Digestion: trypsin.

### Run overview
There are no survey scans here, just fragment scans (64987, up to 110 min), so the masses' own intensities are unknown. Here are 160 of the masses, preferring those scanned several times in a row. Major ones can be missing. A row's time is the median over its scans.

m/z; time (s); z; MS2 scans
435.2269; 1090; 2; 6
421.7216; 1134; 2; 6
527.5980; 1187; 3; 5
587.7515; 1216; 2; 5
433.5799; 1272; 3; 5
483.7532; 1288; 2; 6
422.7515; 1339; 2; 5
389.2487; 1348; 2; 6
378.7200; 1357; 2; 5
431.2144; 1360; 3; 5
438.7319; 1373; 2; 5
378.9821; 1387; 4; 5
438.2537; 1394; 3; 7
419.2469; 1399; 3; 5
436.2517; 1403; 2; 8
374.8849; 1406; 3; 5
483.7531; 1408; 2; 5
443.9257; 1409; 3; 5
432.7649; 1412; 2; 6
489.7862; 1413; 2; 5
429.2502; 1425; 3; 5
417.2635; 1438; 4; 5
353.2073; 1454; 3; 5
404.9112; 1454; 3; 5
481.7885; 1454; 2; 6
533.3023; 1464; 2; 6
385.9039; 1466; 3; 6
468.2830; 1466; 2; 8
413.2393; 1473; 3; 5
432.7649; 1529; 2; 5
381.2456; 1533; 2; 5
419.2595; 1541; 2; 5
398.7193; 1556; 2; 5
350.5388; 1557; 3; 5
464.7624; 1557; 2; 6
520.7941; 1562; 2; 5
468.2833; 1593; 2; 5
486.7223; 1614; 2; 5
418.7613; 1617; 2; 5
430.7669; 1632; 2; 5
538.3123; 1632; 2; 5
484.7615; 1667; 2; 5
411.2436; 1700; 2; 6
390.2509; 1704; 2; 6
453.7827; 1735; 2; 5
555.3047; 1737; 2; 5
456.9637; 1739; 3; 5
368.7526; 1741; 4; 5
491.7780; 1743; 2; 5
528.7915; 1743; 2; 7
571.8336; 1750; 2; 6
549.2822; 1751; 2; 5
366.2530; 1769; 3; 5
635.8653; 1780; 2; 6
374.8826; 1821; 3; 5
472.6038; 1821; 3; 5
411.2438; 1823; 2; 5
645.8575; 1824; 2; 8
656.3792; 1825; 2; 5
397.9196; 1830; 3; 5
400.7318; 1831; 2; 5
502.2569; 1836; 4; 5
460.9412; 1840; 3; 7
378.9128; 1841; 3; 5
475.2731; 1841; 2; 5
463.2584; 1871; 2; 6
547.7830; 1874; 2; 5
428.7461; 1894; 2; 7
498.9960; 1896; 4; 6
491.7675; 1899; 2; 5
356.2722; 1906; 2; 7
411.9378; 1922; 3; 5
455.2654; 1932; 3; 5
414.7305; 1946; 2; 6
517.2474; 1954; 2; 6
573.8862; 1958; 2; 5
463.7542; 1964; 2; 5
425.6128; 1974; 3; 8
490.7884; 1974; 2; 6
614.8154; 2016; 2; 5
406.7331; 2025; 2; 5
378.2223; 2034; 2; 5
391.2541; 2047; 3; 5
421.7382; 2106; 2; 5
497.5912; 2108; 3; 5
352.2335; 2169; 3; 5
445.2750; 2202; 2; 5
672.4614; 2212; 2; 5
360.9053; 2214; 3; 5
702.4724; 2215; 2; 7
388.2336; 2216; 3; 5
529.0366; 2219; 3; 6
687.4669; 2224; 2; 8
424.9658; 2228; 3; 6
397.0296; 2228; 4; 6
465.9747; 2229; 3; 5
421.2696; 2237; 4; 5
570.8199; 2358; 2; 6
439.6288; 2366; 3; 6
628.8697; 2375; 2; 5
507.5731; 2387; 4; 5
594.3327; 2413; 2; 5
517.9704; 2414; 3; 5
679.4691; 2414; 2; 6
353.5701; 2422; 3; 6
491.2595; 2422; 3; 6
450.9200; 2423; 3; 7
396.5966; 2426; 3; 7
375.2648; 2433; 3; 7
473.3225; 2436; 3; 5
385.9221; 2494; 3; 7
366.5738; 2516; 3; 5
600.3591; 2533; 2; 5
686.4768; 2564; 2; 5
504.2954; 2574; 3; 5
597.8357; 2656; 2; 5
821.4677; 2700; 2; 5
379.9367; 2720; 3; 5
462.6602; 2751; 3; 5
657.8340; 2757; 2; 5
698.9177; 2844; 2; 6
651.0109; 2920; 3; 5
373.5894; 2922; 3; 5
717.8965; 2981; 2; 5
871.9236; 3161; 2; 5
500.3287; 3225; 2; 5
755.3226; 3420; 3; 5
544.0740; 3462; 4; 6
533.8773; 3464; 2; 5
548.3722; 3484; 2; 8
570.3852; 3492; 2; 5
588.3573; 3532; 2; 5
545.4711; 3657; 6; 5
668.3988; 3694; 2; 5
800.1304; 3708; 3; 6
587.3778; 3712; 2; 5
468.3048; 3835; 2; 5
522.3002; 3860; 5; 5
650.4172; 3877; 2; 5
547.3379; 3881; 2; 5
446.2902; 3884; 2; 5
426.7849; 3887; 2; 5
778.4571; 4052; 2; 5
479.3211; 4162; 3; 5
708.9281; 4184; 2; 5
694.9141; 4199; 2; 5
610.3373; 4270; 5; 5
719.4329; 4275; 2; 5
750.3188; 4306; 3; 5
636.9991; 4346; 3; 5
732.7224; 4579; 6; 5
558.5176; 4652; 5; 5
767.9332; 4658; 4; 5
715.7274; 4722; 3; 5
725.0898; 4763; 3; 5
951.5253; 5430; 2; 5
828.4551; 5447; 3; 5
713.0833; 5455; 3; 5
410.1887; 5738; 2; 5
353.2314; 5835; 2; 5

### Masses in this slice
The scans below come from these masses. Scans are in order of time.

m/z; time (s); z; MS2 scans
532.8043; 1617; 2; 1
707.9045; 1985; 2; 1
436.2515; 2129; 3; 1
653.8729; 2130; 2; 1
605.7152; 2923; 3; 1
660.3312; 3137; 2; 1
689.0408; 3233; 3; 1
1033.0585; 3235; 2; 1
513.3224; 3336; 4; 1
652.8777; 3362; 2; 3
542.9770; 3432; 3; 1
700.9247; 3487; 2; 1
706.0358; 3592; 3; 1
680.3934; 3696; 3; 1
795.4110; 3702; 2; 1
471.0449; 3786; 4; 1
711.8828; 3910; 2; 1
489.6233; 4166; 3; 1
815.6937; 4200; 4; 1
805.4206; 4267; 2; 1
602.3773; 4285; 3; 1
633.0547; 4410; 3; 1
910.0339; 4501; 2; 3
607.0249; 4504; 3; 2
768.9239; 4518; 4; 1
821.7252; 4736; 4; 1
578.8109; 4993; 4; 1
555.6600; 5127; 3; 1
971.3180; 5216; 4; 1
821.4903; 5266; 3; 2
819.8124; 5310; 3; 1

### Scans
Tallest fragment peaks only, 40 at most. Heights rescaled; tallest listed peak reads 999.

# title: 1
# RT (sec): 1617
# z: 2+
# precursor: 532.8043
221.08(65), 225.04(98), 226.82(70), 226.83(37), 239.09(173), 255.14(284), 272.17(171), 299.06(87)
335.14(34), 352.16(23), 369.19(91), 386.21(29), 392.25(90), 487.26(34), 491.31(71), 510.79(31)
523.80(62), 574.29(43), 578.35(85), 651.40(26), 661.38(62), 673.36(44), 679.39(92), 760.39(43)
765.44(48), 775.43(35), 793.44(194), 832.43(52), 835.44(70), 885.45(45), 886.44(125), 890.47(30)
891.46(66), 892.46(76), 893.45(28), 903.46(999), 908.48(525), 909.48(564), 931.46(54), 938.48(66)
Interpretation: (tmtpro)-SVSTNPR
Chance of being right: 99%
Lower-ranked matches: n/a
Marked peaks: y2 +PR = 272.17 | y3 +N = 386.21 | y4 +T = 487.26 | y5 +S = 574.29 | y6 +V = 673.36 | b1 +(tmtpro)-S = 392.25 | b2 +V = 491.31 | b3 +S = 578.35 | b4 +T = 679.39 | b5 +N = 793.44 | y2-NH3 = 255.14 | y3-NH3 = 369.19 | b4-H2O = 661.38 | b5-H2O = 775.43 | a4 = 651.40 | a5 = 765.44 | parent-H2O++ = 523.80

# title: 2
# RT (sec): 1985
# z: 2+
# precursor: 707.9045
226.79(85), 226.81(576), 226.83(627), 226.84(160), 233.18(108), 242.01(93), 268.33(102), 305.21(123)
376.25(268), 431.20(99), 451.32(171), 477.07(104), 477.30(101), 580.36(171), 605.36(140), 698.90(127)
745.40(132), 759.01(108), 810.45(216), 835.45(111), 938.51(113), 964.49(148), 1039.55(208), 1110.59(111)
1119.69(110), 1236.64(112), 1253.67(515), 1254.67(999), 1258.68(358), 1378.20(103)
Interpretation: (tmtpro)-ATQTEEK(tmtpro)
Chance of being right: 99%
Lower-ranked matches: n/a
Marked peaks: y1 +K(tmtpro) = 451.32 | y2 +E = 580.36 | y4 +TE = 810.45 | y5 +Q = 938.51 | y6 +T = 1039.55 | b1 +(tmtpro)-A = 376.25 | b2 +T = 477.30 | b3 +Q = 605.36 | b5 +TE = 835.45 | b6 +E = 964.49 | parent-H2O++ = 698.90 | whole tag = 305.21

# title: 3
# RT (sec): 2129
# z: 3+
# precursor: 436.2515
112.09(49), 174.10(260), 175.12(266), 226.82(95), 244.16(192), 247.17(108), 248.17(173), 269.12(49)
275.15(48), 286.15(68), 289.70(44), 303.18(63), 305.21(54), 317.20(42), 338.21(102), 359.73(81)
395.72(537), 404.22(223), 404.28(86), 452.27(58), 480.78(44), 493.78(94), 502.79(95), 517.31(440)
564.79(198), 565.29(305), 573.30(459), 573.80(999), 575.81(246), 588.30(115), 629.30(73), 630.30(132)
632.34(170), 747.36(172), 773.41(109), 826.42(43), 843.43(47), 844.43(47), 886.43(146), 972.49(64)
Interpretation: (tmtpro)-VRDDLTQR
Chance of being right: 99%
Lower-ranked matches: n/a
Marked peaks: y1 +R = 175.12 | y2 +Q = 303.18 | y3 +T = 404.22 | y4 +L = 517.31 | y5 +D = 632.34 | y6 +D = 747.36 | b1 +(tmtpro)-V = 404.28 | b3++ +RD = 338.21 | b4++ +D = 395.72 | b5++ +L = 452.27 | b6++ +T = 502.79 | y2-NH3 = 286.15 | y7-NH3 = 886.43 | b4-NH3 = 773.41 | b6-H2O++ = 493.78 | imm(R-NH3) = 112.09 | whole tag = 305.21

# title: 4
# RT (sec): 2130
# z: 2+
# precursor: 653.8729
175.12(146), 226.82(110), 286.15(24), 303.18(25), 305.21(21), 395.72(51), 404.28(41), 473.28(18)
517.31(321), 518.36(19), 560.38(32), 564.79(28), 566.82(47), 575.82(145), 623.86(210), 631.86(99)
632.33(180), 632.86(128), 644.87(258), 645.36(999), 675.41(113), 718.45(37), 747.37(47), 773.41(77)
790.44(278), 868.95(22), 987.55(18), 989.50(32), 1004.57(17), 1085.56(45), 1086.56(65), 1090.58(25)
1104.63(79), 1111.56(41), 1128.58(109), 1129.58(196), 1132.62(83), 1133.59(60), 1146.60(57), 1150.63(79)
Same neutral mass as scan 3, at another charge and at about the same time. The peaks in common include that scan's b1, b4++, y1, y2, y4, y5 and y6.
Interpretation: (tmtpro)-VRDDLTQR
Chance of being right: 99%
Lower-ranked matches: n/a
Marked peaks: y1 +R = 175.12 | y2 +Q = 303.18 | y4 +LT = 517.31 | y5 +D = 632.33 | y6 +D = 747.37 | b1 +(tmtpro)-V = 404.28 | b2 +R = 560.38 | b3 +D = 675.41 | b4 +D = 790.44 | b4++ = 395.72 | b6 +LT = 1004.57 | b7 +Q = 1132.62 | b7++ = 566.82 | y2-NH3 = 286.15 | b4-NH3 = 773.41 | a7 = 1104.63 | parent-H2O++ = 644.87 | parent-NH3++ = 645.36 | whole tag = 305.21

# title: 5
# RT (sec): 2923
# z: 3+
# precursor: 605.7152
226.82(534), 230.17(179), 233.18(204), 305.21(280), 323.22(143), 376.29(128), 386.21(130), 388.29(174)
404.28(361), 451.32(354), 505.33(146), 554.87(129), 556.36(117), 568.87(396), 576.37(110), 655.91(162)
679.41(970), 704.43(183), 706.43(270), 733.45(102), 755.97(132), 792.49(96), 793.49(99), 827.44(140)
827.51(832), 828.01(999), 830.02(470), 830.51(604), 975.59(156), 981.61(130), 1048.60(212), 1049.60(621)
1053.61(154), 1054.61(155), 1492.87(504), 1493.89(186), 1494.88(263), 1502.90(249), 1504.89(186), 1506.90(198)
Interpretation: (tmtpro)-VTAQK(tmtpro)PMK(tmtpro)
Chance of being right: 99%
Lower-ranked matches: n/a
Marked peaks: y1 +K(tmtpro) = 451.32 | y3 +PM = 679.41 | y4++ +K(tmtpro) = 556.36 | y6++ +AQ = 655.91 | y7++ +T = 706.43 | b1 +(tmtpro)-V = 404.28 | b2 +T = 505.33 | b3 +A = 576.37 | b4 +Q = 704.43 | b5++ +K(tmtpro) = 568.87 | a1 = 376.29 | internal-TAQK(tmtpro) = 733.45 | whole tag = 305.21

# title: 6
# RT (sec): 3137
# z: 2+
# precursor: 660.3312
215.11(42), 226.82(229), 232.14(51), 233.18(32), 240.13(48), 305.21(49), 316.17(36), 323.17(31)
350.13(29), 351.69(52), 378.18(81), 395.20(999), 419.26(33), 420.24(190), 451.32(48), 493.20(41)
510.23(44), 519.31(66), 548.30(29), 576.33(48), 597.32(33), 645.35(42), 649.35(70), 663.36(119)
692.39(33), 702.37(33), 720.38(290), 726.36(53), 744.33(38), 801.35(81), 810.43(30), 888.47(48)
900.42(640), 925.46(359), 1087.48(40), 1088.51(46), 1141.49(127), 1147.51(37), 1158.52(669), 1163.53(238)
Interpretation: (tmtpro)-DVGSFDYGR
Chance of being right: 99%
Lower-ranked matches: n/a
Marked peaks: y2 +GR = 232.14 | y3 +Y = 395.20 | y4 +D = 510.23 | y6 +SF = 744.33 | y7 +G = 801.35 | y8 +V = 900.42 | b1 +(tmtpro)-D = 420.24 | b2 +V = 519.31 | b3 +G = 576.33 | b4 +S = 663.36 | b5 +F = 810.43 | b6 +D = 925.46 | y2-NH3 = 215.11 | y3-NH3 = 378.18 | y4-NH3 = 493.20 | b4-H2O = 645.35 | internal-SFD = 350.13 | whole tag = 305.21

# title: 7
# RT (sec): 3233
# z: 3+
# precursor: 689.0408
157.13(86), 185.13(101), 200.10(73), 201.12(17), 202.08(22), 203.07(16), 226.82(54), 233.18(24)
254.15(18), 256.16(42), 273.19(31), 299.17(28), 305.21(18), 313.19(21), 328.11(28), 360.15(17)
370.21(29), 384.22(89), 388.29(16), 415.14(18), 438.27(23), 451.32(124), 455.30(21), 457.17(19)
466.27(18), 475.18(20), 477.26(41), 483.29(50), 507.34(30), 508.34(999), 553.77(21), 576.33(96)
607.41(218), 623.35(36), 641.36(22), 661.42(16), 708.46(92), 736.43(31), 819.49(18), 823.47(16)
Interpretation: AIAQVGTISANSDETVGK(tmtpro)
Chance of being right: 99%
Lower-ranked matches: n/a
Marked peaks: y1 +K(tmtpro) = 451.32 | y2 +G = 508.34 | y3 +V = 607.41 | y4 +T = 708.46 | b2 +AI = 185.13 | b3 +A = 256.16 | b4 +Q = 384.22 | b5 +V = 483.29 | b7 +GT = 641.36 | y5-H2O = 819.49 | b5-NH3 = 466.27 | b7-H2O = 623.35 | b8-H2O = 736.43 | b9-H2O = 823.47 | a2 = 157.13 | a5 = 455.30 | internal-AQ = 200.10 | internal-IS = 201.12 | internal-NS = 202.08 | internal-SD = 203.07 | internal-AQV = 299.17 | internal-IAQ = 313.19 | internal-SANS = 360.15 | whole tag = 305.21

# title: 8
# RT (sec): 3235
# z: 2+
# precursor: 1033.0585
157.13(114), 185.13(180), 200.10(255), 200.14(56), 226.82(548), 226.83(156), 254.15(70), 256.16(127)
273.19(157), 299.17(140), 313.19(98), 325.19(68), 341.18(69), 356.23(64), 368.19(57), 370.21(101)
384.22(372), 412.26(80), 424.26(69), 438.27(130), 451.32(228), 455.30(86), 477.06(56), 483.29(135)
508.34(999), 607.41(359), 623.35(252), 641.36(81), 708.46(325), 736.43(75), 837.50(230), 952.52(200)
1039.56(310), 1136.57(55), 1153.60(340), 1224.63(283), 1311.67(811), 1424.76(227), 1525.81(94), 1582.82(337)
The same neutral mass as scan 7, in a different charge state and at about the same time. Recurring here: scan 7's b3, b4, b5, b7, y1, y2, y3 and y4.
Interpretation: AIAQVGTISANSDETVGK(tmtpro)
Chance of being right: 99%
Lower-ranked matches: n/a
Marked peaks: y1 +K(tmtpro) = 451.32 | y2 +G = 508.34 | y3 +V = 607.41 | y4 +T = 708.46 | y5 +E = 837.50 | y6 +D = 952.52 | y7 +S = 1039.56 | y8 +N = 1153.60 | y9 +A = 1224.63 | y10 +S = 1311.67 | y11 +I = 1424.76 | y12 +T = 1525.81 | y13 +G = 1582.82 | b2 +AI = 185.13 | b3 +A = 256.16 | b4 +Q = 384.22 | b5 +V = 483.29 | b7 +GT = 641.36 | y8-NH3 = 1136.57 | b7-H2O = 623.35 | b8-H2O = 736.43 | a2 = 157.13 | a4 = 356.23 | a5 = 455.30 | internal-AQ = 200.10 | internal-AQV = 299.17 | internal-IAQ = 313.19 | internal-IAQV = 412.26

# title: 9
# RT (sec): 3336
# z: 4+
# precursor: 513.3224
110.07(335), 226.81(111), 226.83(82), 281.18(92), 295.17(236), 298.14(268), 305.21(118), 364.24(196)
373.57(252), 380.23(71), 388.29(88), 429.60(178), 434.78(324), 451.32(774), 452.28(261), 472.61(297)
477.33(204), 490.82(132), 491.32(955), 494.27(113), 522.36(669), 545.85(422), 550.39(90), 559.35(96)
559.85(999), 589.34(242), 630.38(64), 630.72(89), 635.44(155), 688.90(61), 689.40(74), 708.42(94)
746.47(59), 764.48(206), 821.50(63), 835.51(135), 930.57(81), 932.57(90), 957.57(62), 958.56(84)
Interpretation: (tmtpro)-MK(tmtpro)LHPAEIAK(tmtpro)
Chance of being right: 99%
Lower-ranked matches: n/a
Marked peaks: y1 +K(tmtpro) = 451.32 | y2 +A = 522.36 | y3 +I = 635.44 | y4 +E = 764.48 | y6 +PA = 932.57 | b2++ +(tmtpro)-MK(tmtpro) = 434.78 | b3++ +L = 491.32 | b4++ +H = 559.85 | b4+++ = 373.57 | b6+++ +PA = 429.60 | b7++ +E = 708.42 | b7+++ = 472.61 | y4-H2O = 746.47 | internal-PAE = 298.14 | imm(H) = 110.07 | whole tag = 305.21

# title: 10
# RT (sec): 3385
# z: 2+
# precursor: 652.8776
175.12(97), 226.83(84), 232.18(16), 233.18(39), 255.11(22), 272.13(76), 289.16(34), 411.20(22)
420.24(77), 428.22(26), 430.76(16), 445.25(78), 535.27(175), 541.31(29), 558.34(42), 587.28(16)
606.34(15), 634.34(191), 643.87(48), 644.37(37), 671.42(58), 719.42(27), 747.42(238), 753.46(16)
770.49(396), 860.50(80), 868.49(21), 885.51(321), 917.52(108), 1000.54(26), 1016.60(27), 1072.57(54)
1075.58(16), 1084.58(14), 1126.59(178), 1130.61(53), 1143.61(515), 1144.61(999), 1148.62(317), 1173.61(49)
Interpretation: (tmtpro)-DDVIIGVNR
Chance of being right: 99%
Lower-ranked matches: n/a
Marked peaks: y1 +R = 175.12 | y2 +N = 289.16 | y4 +GV = 445.25 | y5 +I = 558.34 | y6 +I = 671.42 | y7 +V = 770.49 | y8 +D = 885.51 | b1 +(tmtpro)-D = 420.24 | b2 +D = 535.27 | b3 +V = 634.34 | b4 +I = 747.42 | b5 +I = 860.50 | b6 +G = 917.52 | b7 +V = 1016.60 | y2-NH3 = 272.13 | y4-NH3 = 428.22 | y5-NH3 = 541.31 | y7-NH3 = 753.46 | y8-NH3 = 868.49 | a3 = 606.34 | a4 = 719.42 | parent-H2O++ = 643.87 | parent-NH3++ = 644.37

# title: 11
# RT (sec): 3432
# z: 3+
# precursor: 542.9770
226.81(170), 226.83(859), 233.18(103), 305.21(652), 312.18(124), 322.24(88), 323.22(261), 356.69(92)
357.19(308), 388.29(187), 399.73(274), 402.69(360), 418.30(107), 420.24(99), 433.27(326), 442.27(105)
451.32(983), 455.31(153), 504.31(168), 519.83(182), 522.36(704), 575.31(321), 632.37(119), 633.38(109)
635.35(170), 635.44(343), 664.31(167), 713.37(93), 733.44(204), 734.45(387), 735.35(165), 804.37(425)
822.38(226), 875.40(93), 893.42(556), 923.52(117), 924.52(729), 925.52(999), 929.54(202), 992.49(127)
Interpretation: (tmtpro)-N(deam)DEASAVLAK(tmtpro)
Chance of being right: 99%
Lower-ranked matches: n/a
Marked peaks: y1 +K(tmtpro) = 451.32 | y2 +A = 522.36 | y3 +L = 635.44 | b1 +(tmtpro)-N(deam) = 420.24 | b3 +DE = 664.31 | b4 +A = 735.35 | b5 +S = 822.38 | b6 +A = 893.42 | b7 +V = 992.49 | b5-H2O = 804.37 | b6-H2O = 875.40 | whole tag = 305.21

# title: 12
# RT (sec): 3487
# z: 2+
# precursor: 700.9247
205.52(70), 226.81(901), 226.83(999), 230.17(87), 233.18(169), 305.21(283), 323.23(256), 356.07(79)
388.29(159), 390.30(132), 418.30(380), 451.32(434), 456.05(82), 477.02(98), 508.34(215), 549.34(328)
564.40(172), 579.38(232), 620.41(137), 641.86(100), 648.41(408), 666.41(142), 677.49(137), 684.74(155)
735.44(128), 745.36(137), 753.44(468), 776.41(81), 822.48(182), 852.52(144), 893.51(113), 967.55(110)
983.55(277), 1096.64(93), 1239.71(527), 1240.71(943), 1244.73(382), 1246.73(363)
Interpretation: (tmtpro)-LMVSSAGK(tmtpro)
Chance of being right: 99%
Lower-ranked matches: n/a
Marked peaks: y1 +K(tmtpro) = 451.32 | y2 +G = 508.34 | y3 +A = 579.38 | y4 +S = 666.41 | y5 +S = 753.44 | y6 +V = 852.52 | y7 +M = 983.55 | b1 +(tmtpro)-L = 418.30 | b2 +M = 549.34 | b3 +V = 648.41 | b4 +S = 735.44 | b5 +S = 822.48 | b6 +A = 893.51 | a1 = 390.30 | a3 = 620.41 | whole tag = 305.21

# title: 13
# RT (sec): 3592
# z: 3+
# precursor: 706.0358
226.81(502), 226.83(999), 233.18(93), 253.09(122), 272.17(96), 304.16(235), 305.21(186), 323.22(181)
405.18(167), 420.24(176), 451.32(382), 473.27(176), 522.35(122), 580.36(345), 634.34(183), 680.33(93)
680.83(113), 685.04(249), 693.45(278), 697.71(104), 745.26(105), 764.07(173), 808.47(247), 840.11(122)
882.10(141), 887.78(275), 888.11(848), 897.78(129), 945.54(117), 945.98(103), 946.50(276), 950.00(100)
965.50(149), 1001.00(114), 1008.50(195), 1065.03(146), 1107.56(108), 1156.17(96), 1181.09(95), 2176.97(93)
Interpretation: (tmtpro)-DVDM(ox)FSGVHDIEK(tmtpro)
Chance of being right: 99%
Lower-ranked matches: n/a
Marked peaks: y1 +K(tmtpro) = 451.32 | y2 +E = 580.36 | y3 +I = 693.45 | y4 +D = 808.47 | y5 +H = 945.54 | y5++ = 473.27 | b1 +(tmtpro)-D = 420.24 | b3 +VD = 634.34 | b8-CH4SO = 1107.56 | whole tag = 305.21

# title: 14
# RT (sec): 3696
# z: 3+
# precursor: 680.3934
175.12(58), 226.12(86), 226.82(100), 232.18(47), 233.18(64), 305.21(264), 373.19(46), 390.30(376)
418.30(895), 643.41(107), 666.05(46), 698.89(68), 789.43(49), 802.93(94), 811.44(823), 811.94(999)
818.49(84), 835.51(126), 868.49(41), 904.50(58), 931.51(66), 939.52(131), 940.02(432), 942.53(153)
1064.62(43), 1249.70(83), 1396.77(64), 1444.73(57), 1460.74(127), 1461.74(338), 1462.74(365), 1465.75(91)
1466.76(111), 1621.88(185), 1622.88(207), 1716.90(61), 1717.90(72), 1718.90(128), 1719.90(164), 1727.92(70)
Interpretation: (tmtpro)-IPQFGQQTPMK(tmtpro)R
Chance of being right: 99%
Lower-ranked matches: n/a
Marked peaks: y1 +R = 175.12 | y4 +PMK(tmtpro) = 835.51 | y6 +QT = 1064.62 | y8 +GQ = 1249.70 | y9 +F = 1396.77 | y9++ = 698.89 | y11 +PQ = 1621.88 | y11++ = 811.44 | b1 +(tmtpro)-I = 418.30 | b3 +PQ = 643.41 | y4-NH3 = 818.49 | y11-NH3++ = 802.93 | a1 = 390.30 | internal-PQ = 226.12 | internal-PQF = 373.19 | whole tag = 305.21 | y11++ isotope = 811.94 | y11 isotope = 1622.88

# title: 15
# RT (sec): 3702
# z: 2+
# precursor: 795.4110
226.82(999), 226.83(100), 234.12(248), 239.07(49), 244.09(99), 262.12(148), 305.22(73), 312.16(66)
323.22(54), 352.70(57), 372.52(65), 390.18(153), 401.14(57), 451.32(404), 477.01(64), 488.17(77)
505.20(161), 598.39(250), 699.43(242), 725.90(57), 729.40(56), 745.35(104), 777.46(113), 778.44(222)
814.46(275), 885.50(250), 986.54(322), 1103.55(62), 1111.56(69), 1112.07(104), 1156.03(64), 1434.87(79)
Interpretation: NFQDVTADTFK(tmtpro)
Chance of being right: 99%
Lower-ranked matches: n/a
Marked peaks: y1 +K(tmtpro) = 451.32 | y2 +F = 598.39 | y3 +T = 699.43 | y4 +D = 814.46 | y5 +A = 885.50 | y6 +T = 986.54 | b2 +NF = 262.12 | b3 +Q = 390.18 | b4 +D = 505.20 | b4-NH3 = 488.17 | a2 = 234.12 | internal-QD = 244.09 | whole tag = 305.22

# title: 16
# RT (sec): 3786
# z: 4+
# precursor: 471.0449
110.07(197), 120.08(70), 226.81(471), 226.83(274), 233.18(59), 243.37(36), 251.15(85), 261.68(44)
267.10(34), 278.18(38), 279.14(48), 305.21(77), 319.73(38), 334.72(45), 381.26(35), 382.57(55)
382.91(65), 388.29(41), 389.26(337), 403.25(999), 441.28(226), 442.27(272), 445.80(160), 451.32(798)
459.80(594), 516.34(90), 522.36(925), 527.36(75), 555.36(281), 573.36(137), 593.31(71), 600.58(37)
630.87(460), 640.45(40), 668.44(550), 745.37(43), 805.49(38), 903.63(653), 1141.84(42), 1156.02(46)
Interpretation: (tmtpro)-HIIHLINDVAK(tmtpro)
Chance of being right: 99%
Lower-ranked matches: n/a
Marked peaks: y1 +K(tmtpro) = 451.32 | y2 +A = 522.36 | y2++ = 261.68 | b1 +(tmtpro)-H = 442.27 | b2 +I = 555.36 | b2++ = 278.18 | b3 +I = 668.44 | b3++ = 334.72 | b4 +H = 805.49 | b4++ = 403.25 | b5++ +L = 459.80 | b6++ +I = 516.34 | b7++ +N = 573.36 | b7+++ = 382.57 | b8++ +D = 630.87 | a2 = 527.36 | a3 = 640.45 | internal-IH = 251.15 | imm(H) = 110.07 | whole tag = 305.21 | b7+++ isotope = 382.91

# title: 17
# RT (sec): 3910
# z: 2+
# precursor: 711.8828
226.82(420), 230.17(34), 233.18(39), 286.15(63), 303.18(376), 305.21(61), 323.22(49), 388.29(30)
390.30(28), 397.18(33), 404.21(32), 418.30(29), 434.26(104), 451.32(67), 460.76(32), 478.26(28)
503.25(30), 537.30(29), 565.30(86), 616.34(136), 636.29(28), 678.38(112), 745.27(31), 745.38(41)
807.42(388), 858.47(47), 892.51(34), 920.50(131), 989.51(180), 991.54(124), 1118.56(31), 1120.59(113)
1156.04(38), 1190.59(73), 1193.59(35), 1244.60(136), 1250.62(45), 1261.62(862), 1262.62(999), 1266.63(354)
Interpretation: (tmtpro)-EMLELAEQR
Chance of being right: 99%
Lower-ranked matches: n/a
Marked peaks: y2 +QR = 303.18 | y4 +AE = 503.25 | y5 +L = 616.34 | y6 +E = 745.38 | y7 +L = 858.47 | y8 +M = 989.51 | b1 +(tmtpro)-E = 434.26 | b2 +M = 565.30 | b3 +L = 678.38 | b4 +E = 807.42 | b5 +L = 920.50 | b6 +A = 991.54 | b7 +E = 1120.59 | y2-NH3 = 286.15 | a2 = 537.30 | a5 = 892.51 | whole tag = 305.21

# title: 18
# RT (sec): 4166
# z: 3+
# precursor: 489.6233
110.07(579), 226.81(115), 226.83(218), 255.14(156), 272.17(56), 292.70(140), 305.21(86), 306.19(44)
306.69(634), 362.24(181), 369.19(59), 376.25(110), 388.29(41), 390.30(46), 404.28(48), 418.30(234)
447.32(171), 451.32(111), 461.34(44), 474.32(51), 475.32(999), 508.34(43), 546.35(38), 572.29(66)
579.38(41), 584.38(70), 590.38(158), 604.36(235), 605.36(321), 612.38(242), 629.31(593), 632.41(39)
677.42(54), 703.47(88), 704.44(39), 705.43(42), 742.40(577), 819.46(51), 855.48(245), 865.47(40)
Interpretation: (tmtpro)-GLHLIGWNPR
Chance of being right: 99%
Lower-ranked matches: n/a
Marked peaks: y2 +PR = 272.17 | y4 +WN = 572.29 | y5 +G = 629.31 | y6 +I = 742.40 | y7 +L = 855.48 | b1 +(tmtpro)-G = 362.24 | b2 +L = 475.32 | b3 +H = 612.38 | b3++ = 306.69 | y2-NH3 = 255.14 | y3-NH3 = 369.19 | a2 = 447.32 | a3 = 584.38 | imm(H) = 110.07 | whole tag = 305.21

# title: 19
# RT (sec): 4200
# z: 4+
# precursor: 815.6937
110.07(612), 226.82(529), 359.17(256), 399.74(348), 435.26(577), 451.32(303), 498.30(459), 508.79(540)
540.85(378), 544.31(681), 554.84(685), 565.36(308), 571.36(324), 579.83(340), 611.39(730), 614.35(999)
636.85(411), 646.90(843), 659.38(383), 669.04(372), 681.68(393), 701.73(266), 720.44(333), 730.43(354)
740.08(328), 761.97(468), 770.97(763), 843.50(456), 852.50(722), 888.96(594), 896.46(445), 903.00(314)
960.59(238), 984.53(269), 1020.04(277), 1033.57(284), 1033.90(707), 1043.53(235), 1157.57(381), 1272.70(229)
Interpretation: (tmtpro)-K(tmtpro)AYLGLQGTYHYVNFSDENK(tmtpro)
Chance of being right: 90%
Lower-ranked matches: (tmtpro)-K(tmtpro)AYLGIQGTYHYVNFSDENK(tmtpro) (5%)
Marked peaks under the best match: y1 +K(tmtpro) = 451.32 | y2 +N = 565.36 | y5 +SDE = 896.46 | y6 +F = 1043.53 | y7 +N = 1157.57 | b5++ = 571.36 | b8++ +LQG = 720.44 | b9++ +T = 770.97 | b10++ +Y = 852.50 | b11+++ +H = 614.35 | b13+++ +YV = 701.73 | b9-H2O++ = 761.97 | b10-H2O++ = 843.50 | imm(H) = 110.07

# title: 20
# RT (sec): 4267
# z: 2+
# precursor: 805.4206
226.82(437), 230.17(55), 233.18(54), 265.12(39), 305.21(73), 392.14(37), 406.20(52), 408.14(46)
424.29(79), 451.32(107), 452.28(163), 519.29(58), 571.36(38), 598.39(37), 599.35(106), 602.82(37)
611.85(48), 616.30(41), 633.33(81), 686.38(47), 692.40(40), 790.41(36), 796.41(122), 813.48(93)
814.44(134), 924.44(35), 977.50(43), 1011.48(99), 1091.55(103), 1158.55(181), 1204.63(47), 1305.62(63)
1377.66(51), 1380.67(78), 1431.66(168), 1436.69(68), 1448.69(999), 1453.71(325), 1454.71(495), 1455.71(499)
Interpretation: (tmtpro)-FFSQYNLSSGR
Chance of being right: 99%
Lower-ranked matches: n/a
Marked peaks: y4 = 406.20 | y5 +L = 519.29 | y6 +N = 633.33 | y7 +Y = 796.41 | y8 +Q = 924.44 | y9 +S = 1011.48 | y10 +F = 1158.55 | b1 +(tmtpro)-F = 452.28 | b2 +F = 599.35 | b3 +S = 686.38 | b4 +Q = 814.44 | b5 +Y = 977.50 | b6 +N = 1091.55 | b7 +L = 1204.63 | y6-NH3 = 616.30 | a1 = 424.29 | a2 = 571.36 | whole tag = 305.21

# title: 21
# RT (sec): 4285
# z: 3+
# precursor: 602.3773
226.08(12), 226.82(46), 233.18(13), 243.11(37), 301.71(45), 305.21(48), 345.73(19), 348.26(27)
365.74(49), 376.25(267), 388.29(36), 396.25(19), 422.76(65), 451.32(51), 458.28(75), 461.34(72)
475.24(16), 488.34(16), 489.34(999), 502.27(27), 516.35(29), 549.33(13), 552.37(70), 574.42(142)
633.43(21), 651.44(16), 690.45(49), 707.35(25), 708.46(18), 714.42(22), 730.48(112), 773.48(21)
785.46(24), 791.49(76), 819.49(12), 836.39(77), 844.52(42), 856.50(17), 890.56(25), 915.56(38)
Interpretation: (tmtpro)-ALIQNAVT(-h2o)GVTK(tmtpro)
Chance of being right: 85%
Lower-ranked matches: another sequence or form (15%)
Marked peaks: y1 +K(tmtpro) = 451.32 | y2 +T = 552.37 | y3 +V = 651.44 | y4 +G = 708.46 | y5 +T(-h2o) = 791.49 | y5++ = 396.25 | y6 +V = 890.56 | b1 +(tmtpro)-A = 376.25 | b2 +L = 489.34 | b4 +IQ = 730.48 | b5 +N = 844.52 | b6 +A = 915.56 | y3-H2O = 633.43 | y4-H2O = 690.45 | y4-H2O++ = 345.73 | y5-H2O = 773.48 | a1 = 348.26 | a2 = 461.34 | a3 = 574.42 | internal-QN = 243.11 | whole tag = 305.21

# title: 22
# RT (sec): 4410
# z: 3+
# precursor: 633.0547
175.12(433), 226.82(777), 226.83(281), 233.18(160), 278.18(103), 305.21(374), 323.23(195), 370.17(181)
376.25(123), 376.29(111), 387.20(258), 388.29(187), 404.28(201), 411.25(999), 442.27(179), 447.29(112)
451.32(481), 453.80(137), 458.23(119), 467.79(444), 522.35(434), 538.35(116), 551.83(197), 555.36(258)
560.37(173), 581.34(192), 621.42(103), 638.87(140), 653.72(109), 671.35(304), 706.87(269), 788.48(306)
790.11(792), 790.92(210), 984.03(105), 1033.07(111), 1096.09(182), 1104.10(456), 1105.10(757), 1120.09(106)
Compared with scan 16, the neutral mass is about 15.99 Da heavier. Recurring here: that scan's b1, b2, b2++, y1 and y2. Shifted by that mass, divided by the ion's charge: that scan's b4++ to 411.25, b5++ to 467.79, b8++ to 638.87.
Interpretation: (tmtpro)-HIIH(ox)LINDVAK(tmtpro)
Chance of being right: 75%
Lower-ranked matches: another sequence or form (25%)
Marked peaks: y1 +K(tmtpro) = 451.32 | y2 +A = 522.35 | y3 +V = 621.42 | b1 +(tmtpro)-H = 442.27 | b2 +I = 555.36 | b2++ = 278.18 | b4++ +IH(ox) = 411.25 | b5++ +L = 467.79 | b8++ +IND = 638.87 | whole tag = 305.21

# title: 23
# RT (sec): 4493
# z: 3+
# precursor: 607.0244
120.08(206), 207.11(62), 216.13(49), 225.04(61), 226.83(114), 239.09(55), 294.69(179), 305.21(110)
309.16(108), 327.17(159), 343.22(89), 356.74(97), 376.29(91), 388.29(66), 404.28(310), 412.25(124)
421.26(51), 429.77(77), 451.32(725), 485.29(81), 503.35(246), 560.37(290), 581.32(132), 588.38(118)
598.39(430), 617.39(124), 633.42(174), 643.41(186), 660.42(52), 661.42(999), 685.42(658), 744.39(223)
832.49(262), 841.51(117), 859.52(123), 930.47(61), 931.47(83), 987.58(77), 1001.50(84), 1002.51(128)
Interpretation: (tmtpro)-VVGTPTQFSFK(tmtpro)
Chance of being right: 99%
Lower-ranked matches: n/a
Marked peaks: y1 +K(tmtpro) = 451.32 | y2 +F = 598.39 | y3 +S = 685.42 | y4 +F = 832.49 | b1 +(tmtpro)-V = 404.28 | b2 +V = 503.35 | b3 +G = 560.37 | b4 +T = 661.42 | b6 +PT = 859.52 | b7 +Q = 987.58 | b4-H2O = 643.41 | b6-H2O = 841.51 | a1 = 376.29 | a4 = 633.42 | internal-PTQ-H2O = 309.16 | internal-PTQ = 327.17 | imm(F) = 120.08 | whole tag = 305.21

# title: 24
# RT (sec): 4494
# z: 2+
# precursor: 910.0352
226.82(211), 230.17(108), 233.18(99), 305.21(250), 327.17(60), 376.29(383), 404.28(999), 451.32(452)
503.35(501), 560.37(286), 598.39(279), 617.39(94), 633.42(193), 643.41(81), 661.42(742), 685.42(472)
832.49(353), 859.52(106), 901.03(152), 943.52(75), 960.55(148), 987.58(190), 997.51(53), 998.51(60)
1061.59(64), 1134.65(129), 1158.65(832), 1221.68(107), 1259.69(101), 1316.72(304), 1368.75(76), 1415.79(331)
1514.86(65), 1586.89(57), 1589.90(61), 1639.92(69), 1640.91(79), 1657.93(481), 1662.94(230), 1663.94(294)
Same neutral mass as scan 23, at another charge and at about the same time. The peaks in common include scan 23's b3, b4, b6, b7, y1, y2, y3 and y4.
Interpretation: (tmtpro)-VVGTPTQFSFK(tmtpro)
Chance of being right: 99%
Lower-ranked matches: n/a
Marked peaks: y1 +K(tmtpro) = 451.32 | y2 +F = 598.39 | y3 +S = 685.42 | y4 +F = 832.49 | y5 +Q = 960.55 | y6 +T = 1061.59 | y7 +P = 1158.65 | y8 +T = 1259.69 | y9 +G = 1316.72 | y10 +V = 1415.79 | b1 +(tmtpro)-V = 404.28 | b2 +V = 503.35 | b3 +G = 560.37 | b4 +T = 661.42 | b6 +PT = 859.52 | b7 +Q = 987.58 | b8 +F = 1134.65 | b9 +S = 1221.68 | b10 +F = 1368.75 | y5-NH3 = 943.52 | b4-H2O = 643.41 | a1 = 376.29 | a4 = 633.42 | parent-H2O++ = 901.03 | internal-PTQ = 327.17 | whole tag = 305.21

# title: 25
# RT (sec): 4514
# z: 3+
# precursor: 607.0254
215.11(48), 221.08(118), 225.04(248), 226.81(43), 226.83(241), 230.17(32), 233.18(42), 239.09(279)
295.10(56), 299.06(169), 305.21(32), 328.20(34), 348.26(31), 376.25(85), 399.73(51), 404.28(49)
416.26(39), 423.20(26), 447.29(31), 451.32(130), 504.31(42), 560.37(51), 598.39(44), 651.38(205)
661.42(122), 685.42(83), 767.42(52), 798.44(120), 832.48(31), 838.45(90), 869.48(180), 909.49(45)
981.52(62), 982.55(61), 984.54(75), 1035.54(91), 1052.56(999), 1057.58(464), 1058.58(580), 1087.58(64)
Same neutral mass as scan 24, at another charge and at about the same time. Recurring here: scan 24's b1, b3, b4, y1, y2, y3 and y4.
Interpretation: (tmtpro)-VVGTPTQFSFK(tmtpro)
Chance of being right: 90%
Lower-ranked matches: n/a
Marked peaks: y1 +K(tmtpro) = 451.32 | y2 +F = 598.39 | y3 +S = 685.42 | y4 +F = 832.48 | b1 +(tmtpro)-V = 404.28 | b3 +VG = 560.37 | b4 +T = 661.42 | whole tag = 305.21

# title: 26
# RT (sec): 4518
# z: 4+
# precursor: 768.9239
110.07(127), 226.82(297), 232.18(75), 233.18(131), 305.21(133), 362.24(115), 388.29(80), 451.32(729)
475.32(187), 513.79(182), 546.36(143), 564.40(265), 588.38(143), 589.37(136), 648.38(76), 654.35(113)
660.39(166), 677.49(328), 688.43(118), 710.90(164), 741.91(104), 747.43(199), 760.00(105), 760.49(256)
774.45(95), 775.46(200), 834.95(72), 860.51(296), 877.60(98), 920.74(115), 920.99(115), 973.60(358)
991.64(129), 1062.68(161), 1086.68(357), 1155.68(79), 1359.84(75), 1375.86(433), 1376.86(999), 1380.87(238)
Interpretation: (tmtpro)-GNLVSHNFGPAQIFMGPAPEK(tmtpro)PR
Chance of being right: 90%
Lower-ranked matches: n/a
Marked peaks: y8 = 1155.68 | b1 +(tmtpro)-G = 362.24 | b4 +NLV = 688.43 | b5 +S = 775.46 | b7++ +HN = 513.79 | imm(H) = 110.07 | whole tag = 305.21

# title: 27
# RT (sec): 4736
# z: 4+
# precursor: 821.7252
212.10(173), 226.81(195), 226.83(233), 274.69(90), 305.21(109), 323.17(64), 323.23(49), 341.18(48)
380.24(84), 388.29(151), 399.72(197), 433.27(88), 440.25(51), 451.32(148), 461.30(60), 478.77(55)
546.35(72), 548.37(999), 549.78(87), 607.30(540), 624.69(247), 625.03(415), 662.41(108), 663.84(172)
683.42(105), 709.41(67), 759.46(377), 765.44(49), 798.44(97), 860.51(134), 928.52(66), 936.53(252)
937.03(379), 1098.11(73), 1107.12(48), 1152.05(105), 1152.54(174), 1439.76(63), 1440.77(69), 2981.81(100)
Interpretation: (tmtpro)-QIHDWNDLIK(tmtpro)PGVSVITPNPK(tmtpro)
Chance of being right: 90%
Lower-ranked matches: n/a
Marked peaks: y1 +K(tmtpro) = 451.32 | y2 +P = 548.37 | y2++ = 274.69 | y3 +N = 662.41 | y4 +P = 759.46 | y4++ = 380.24 | y5 +T = 860.51 | b1 +(tmtpro)-Q = 433.27 | b2 +I = 546.35 | b3 +H = 683.42 | b4 +D = 798.44 | b4++ = 399.72 | b6++ +WN = 549.78 | b7++ +D = 607.30 | b8++ +L = 663.84 | b9 +I = 1439.76 | b10++ +K(tmtpro) = 936.53 | b10+++ = 624.69 | b14-NH3++ = 1098.11 | internal-PN = 212.10 | internal-PGVS = 341.18 | internal-PGVSV = 440.25 | whole tag = 305.21 | b10+++ isotope = 625.03 | b10++ isotope = 937.03 | b9 isotope = 1440.77

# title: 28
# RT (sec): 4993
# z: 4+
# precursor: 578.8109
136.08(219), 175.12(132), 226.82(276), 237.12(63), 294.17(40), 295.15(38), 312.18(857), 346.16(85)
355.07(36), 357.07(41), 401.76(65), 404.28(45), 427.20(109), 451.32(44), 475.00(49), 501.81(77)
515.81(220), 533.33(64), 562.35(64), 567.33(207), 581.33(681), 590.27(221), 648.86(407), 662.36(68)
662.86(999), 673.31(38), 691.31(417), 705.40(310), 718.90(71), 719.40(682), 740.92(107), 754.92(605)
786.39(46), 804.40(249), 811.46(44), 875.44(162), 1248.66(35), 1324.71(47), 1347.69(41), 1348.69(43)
Interpretation: (tmtpro)-VEIRPMMYLALTYDHR
Chance of being right: 99%
Lower-ranked matches: n/a
Marked peaks: y1 +R = 175.12 | y2 +H = 312.18 | y3 +D = 427.20 | y4 +Y = 590.27 | y5 +T = 691.31 | y5++ = 346.16 | y6 +L = 804.40 | y7 +A = 875.44 | b1 +(tmtpro)-V = 404.28 | b2 +E = 533.33 | b4++ +IR = 401.76 | b6++ +PM = 515.81 | b7++ +M = 581.33 | b8 +Y = 1324.71 | b8++ = 662.86 | b9++ +L = 719.40 | b10++ +A = 754.92 | b11++ +L = 811.46 | y2-H2O = 294.17 | y2-NH3 = 295.15 | y5-H2O = 673.31 | y6-H2O = 786.39 | imm(Y) = 136.08

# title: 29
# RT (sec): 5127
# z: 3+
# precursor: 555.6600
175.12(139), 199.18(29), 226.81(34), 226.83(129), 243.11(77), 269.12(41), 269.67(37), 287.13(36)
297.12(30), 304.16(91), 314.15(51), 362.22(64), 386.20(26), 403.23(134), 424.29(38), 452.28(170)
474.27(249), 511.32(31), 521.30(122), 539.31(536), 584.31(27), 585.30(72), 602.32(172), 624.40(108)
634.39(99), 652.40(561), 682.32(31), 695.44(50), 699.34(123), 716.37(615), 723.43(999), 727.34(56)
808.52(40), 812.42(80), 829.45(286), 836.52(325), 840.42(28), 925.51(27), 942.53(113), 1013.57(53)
Interpretation: (tmtpro)-FSIALLNQAVER
Chance of being right: 99%
Lower-ranked matches: n/a
Marked peaks: y1 +R = 175.12 | y2 +E = 304.16 | y3 +V = 403.23 | y4 +A = 474.27 | y5 +Q = 602.32 | y6 +N = 716.37 | y7 +L = 829.45 | y8 +L = 942.53 | y9 +A = 1013.57 | b1 +(tmtpro)-F = 452.28 | b2 +S = 539.31 | b3 +I = 652.40 | b4 +A = 723.43 | b5 +L = 836.52 | y2-NH3 = 287.13 | y3-NH3 = 386.20 | y5-H2O = 584.31 | y5-NH3 = 585.30 | y6-NH3 = 699.34 | y7-NH3 = 812.42 | y8-NH3 = 925.51 | b2-H2O = 521.30 | b3-H2O = 634.39 | a1 = 424.29 | a2 = 511.32 | a3 = 624.40 | a4 = 695.44 | a5 = 808.52 | internal-NQ = 243.11 | internal-NQA = 314.15

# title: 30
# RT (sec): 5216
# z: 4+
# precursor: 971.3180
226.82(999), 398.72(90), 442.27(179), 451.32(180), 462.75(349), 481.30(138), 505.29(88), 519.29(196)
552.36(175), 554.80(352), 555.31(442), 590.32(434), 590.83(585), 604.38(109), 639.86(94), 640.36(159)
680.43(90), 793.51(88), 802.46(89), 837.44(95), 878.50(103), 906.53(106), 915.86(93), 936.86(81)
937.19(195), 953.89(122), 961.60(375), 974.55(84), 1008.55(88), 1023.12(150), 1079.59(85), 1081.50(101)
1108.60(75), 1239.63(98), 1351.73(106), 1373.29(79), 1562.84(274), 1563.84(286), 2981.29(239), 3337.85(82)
Interpretation: (tmtpro)-ELK(tmtpro)LDYELK(tmtpro)PM(ox)DFSGIIPALQTK(tmtpro)
Chance of being right: 90%
Lower-ranked matches: n/a
Marked peaks: y1 +K(tmtpro) = 451.32 | y2 +T = 552.36 | y3 +Q = 680.43 | y4 +L = 793.51 | y6 +PA = 961.60 | y6++ = 481.30 | b5++ = 604.38 | b9++ = 1023.12 | b16+++ = 936.86 | b17+++ +I = 974.55 | b16+++ isotope = 937.19

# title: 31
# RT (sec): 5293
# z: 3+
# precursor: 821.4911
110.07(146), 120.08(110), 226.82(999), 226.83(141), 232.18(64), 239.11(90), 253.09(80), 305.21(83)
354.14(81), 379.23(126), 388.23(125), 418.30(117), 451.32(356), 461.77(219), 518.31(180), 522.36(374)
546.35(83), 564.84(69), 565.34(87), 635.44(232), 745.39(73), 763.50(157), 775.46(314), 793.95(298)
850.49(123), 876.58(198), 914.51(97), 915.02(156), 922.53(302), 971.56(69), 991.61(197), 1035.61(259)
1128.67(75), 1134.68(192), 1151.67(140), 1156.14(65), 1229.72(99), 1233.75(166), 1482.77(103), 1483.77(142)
Interpretation: (tmtpro)-LQGTAFLVVTHDLQLAK(tmtpro)
Chance of being right: 99%
Lower-ranked matches: n/a
Marked peaks: y1 +K(tmtpro) = 451.32 | y2 +A = 522.36 | y3 +L = 635.44 | y4 +Q = 763.50 | y5 +L = 876.58 | y6 +D = 991.61 | y7 +H = 1128.67 | y7++ = 564.84 | y8 +T = 1229.72 | b1 +(tmtpro)-L = 418.30 | b2 +Q = 546.35 | b5 +GTA = 775.46 | b6 +F = 922.53 | b7 +L = 1035.61 | b8 +V = 1134.68 | b9 +V = 1233.75 | b12++ +THD = 793.95 | b13++ +L = 850.49 | b14++ +Q = 914.51 | internal-TH = 239.11 | internal-HD = 253.09 | internal-THD = 354.14 | imm(H) = 110.07 | imm(F) = 120.08 | whole tag = 305.21 | y7++ isotope = 565.34 | b14++ isotope = 915.02

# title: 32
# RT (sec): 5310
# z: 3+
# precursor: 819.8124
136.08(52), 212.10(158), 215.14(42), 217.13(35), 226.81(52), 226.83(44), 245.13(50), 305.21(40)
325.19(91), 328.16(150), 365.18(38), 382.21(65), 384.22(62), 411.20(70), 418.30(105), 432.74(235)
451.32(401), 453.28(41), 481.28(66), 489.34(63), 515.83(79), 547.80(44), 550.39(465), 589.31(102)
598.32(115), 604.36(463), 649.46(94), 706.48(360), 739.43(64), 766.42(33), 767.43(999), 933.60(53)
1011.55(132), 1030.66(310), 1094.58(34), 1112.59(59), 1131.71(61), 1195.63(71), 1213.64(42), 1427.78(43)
Interpretation: (tmtpro)-IADYPFTTLTPNLGVVK(tmtpro)
Chance of being right: 99%
Lower-ranked matches: n/a
Marked peaks: y1 +K(tmtpro) = 451.32 | y2 +V = 550.39 | y3 +V = 649.46 | y4 +G = 706.48 | y6 +NL = 933.60 | y7 +P = 1030.66 | y7++ = 515.83 | y8 +T = 1131.71 | b1 +(tmtpro)-I = 418.30 | b2 +A = 489.34 | b3 +D = 604.36 | b4 +Y = 767.43 | b6 +PF = 1011.55 | b7 +T = 1112.59 | b8 +T = 1213.64 | b10 +LT = 1427.78 | b7-H2O = 1094.58 | b8-H2O = 1195.63 | a4 = 739.43 | internal-PN = 212.10 | internal-TL = 215.14 | internal-PF-CO = 217.13 | internal-PF = 245.13 | internal-PNL = 325.19 | internal-PNLG = 382.21 | internal-PNLGV = 481.28 | imm(Y) = 136.08 | whole tag = 305.21

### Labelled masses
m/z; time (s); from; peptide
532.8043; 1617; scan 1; (tmtpro)-SVSTNPR
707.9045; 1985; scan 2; (tmtpro)-ATQTEEK(tmtpro)
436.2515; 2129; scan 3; (tmtpro)-VRDDLTQR
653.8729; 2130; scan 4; (tmtpro)-VRDDLTQR
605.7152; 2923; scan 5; (tmtpro)-VTAQK(tmtpro)PMK(tmtpro)
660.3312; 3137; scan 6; (tmtpro)-DVGSFDYGR
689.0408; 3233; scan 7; AIAQVGTISANSDETVGK(tmtpro)
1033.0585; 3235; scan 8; AIAQVGTISANSDETVGK(tmtpro)
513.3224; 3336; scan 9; (tmtpro)-MK(tmtpro)LHPAEIAK(tmtpro)
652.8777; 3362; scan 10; (tmtpro)-DDVIIGVNR
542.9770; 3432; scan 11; (tmtpro)-N(deam)DEASAVLAK(tmtpro)
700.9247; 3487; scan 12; (tmtpro)-LMVSSAGK(tmtpro)
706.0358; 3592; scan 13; (tmtpro)-DVDM(ox)FSGVHDIEK(tmtpro)
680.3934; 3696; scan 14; (tmtpro)-IPQFGQQTPMK(tmtpro)R
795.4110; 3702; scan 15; NFQDVTADTFK(tmtpro)
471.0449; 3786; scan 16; (tmtpro)-HIIHLINDVAK(tmtpro)
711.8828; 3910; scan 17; (tmtpro)-EMLELAEQR
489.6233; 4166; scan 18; (tmtpro)-GLHLIGWNPR
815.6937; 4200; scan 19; (tmtpro)-K(tmtpro)AYLGLQGTYHYVNFSDENK(tmtpro)
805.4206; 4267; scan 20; (tmtpro)-FFSQYNLSSGR
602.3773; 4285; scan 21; (tmtpro)-ALIQNAVT(-h2o)GVTK(tmtpro)
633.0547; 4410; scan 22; (tmtpro)-HIIH(ox)LINDVAK(tmtpro) (uncertain)
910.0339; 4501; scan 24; (tmtpro)-VVGTPTQFSFK(tmtpro)
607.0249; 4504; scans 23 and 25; (tmtpro)-VVGTPTQFSFK(tmtpro)
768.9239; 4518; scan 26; (tmtpro)-GNLVSHNFGPAQIFMGPAPEK(tmtpro)PR
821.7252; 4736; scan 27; (tmtpro)-QIHDWNDLIK(tmtpro)PGVSVITPNPK(tmtpro)
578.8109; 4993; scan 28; (tmtpro)-VEIRPMMYLALTYDHR
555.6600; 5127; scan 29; (tmtpro)-FSIALLNQAVER
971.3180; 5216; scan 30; (tmtpro)-ELK(tmtpro)LDYELK(tmtpro)PM(ox)DFSGIIPALQTK(tmtpro)
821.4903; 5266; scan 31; (tmtpro)-LQGTAFLVVTHDLQLAK(tmtpro)
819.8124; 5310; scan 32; (tmtpro)-IADYPFTTLTPNLGVVK(tmtpro)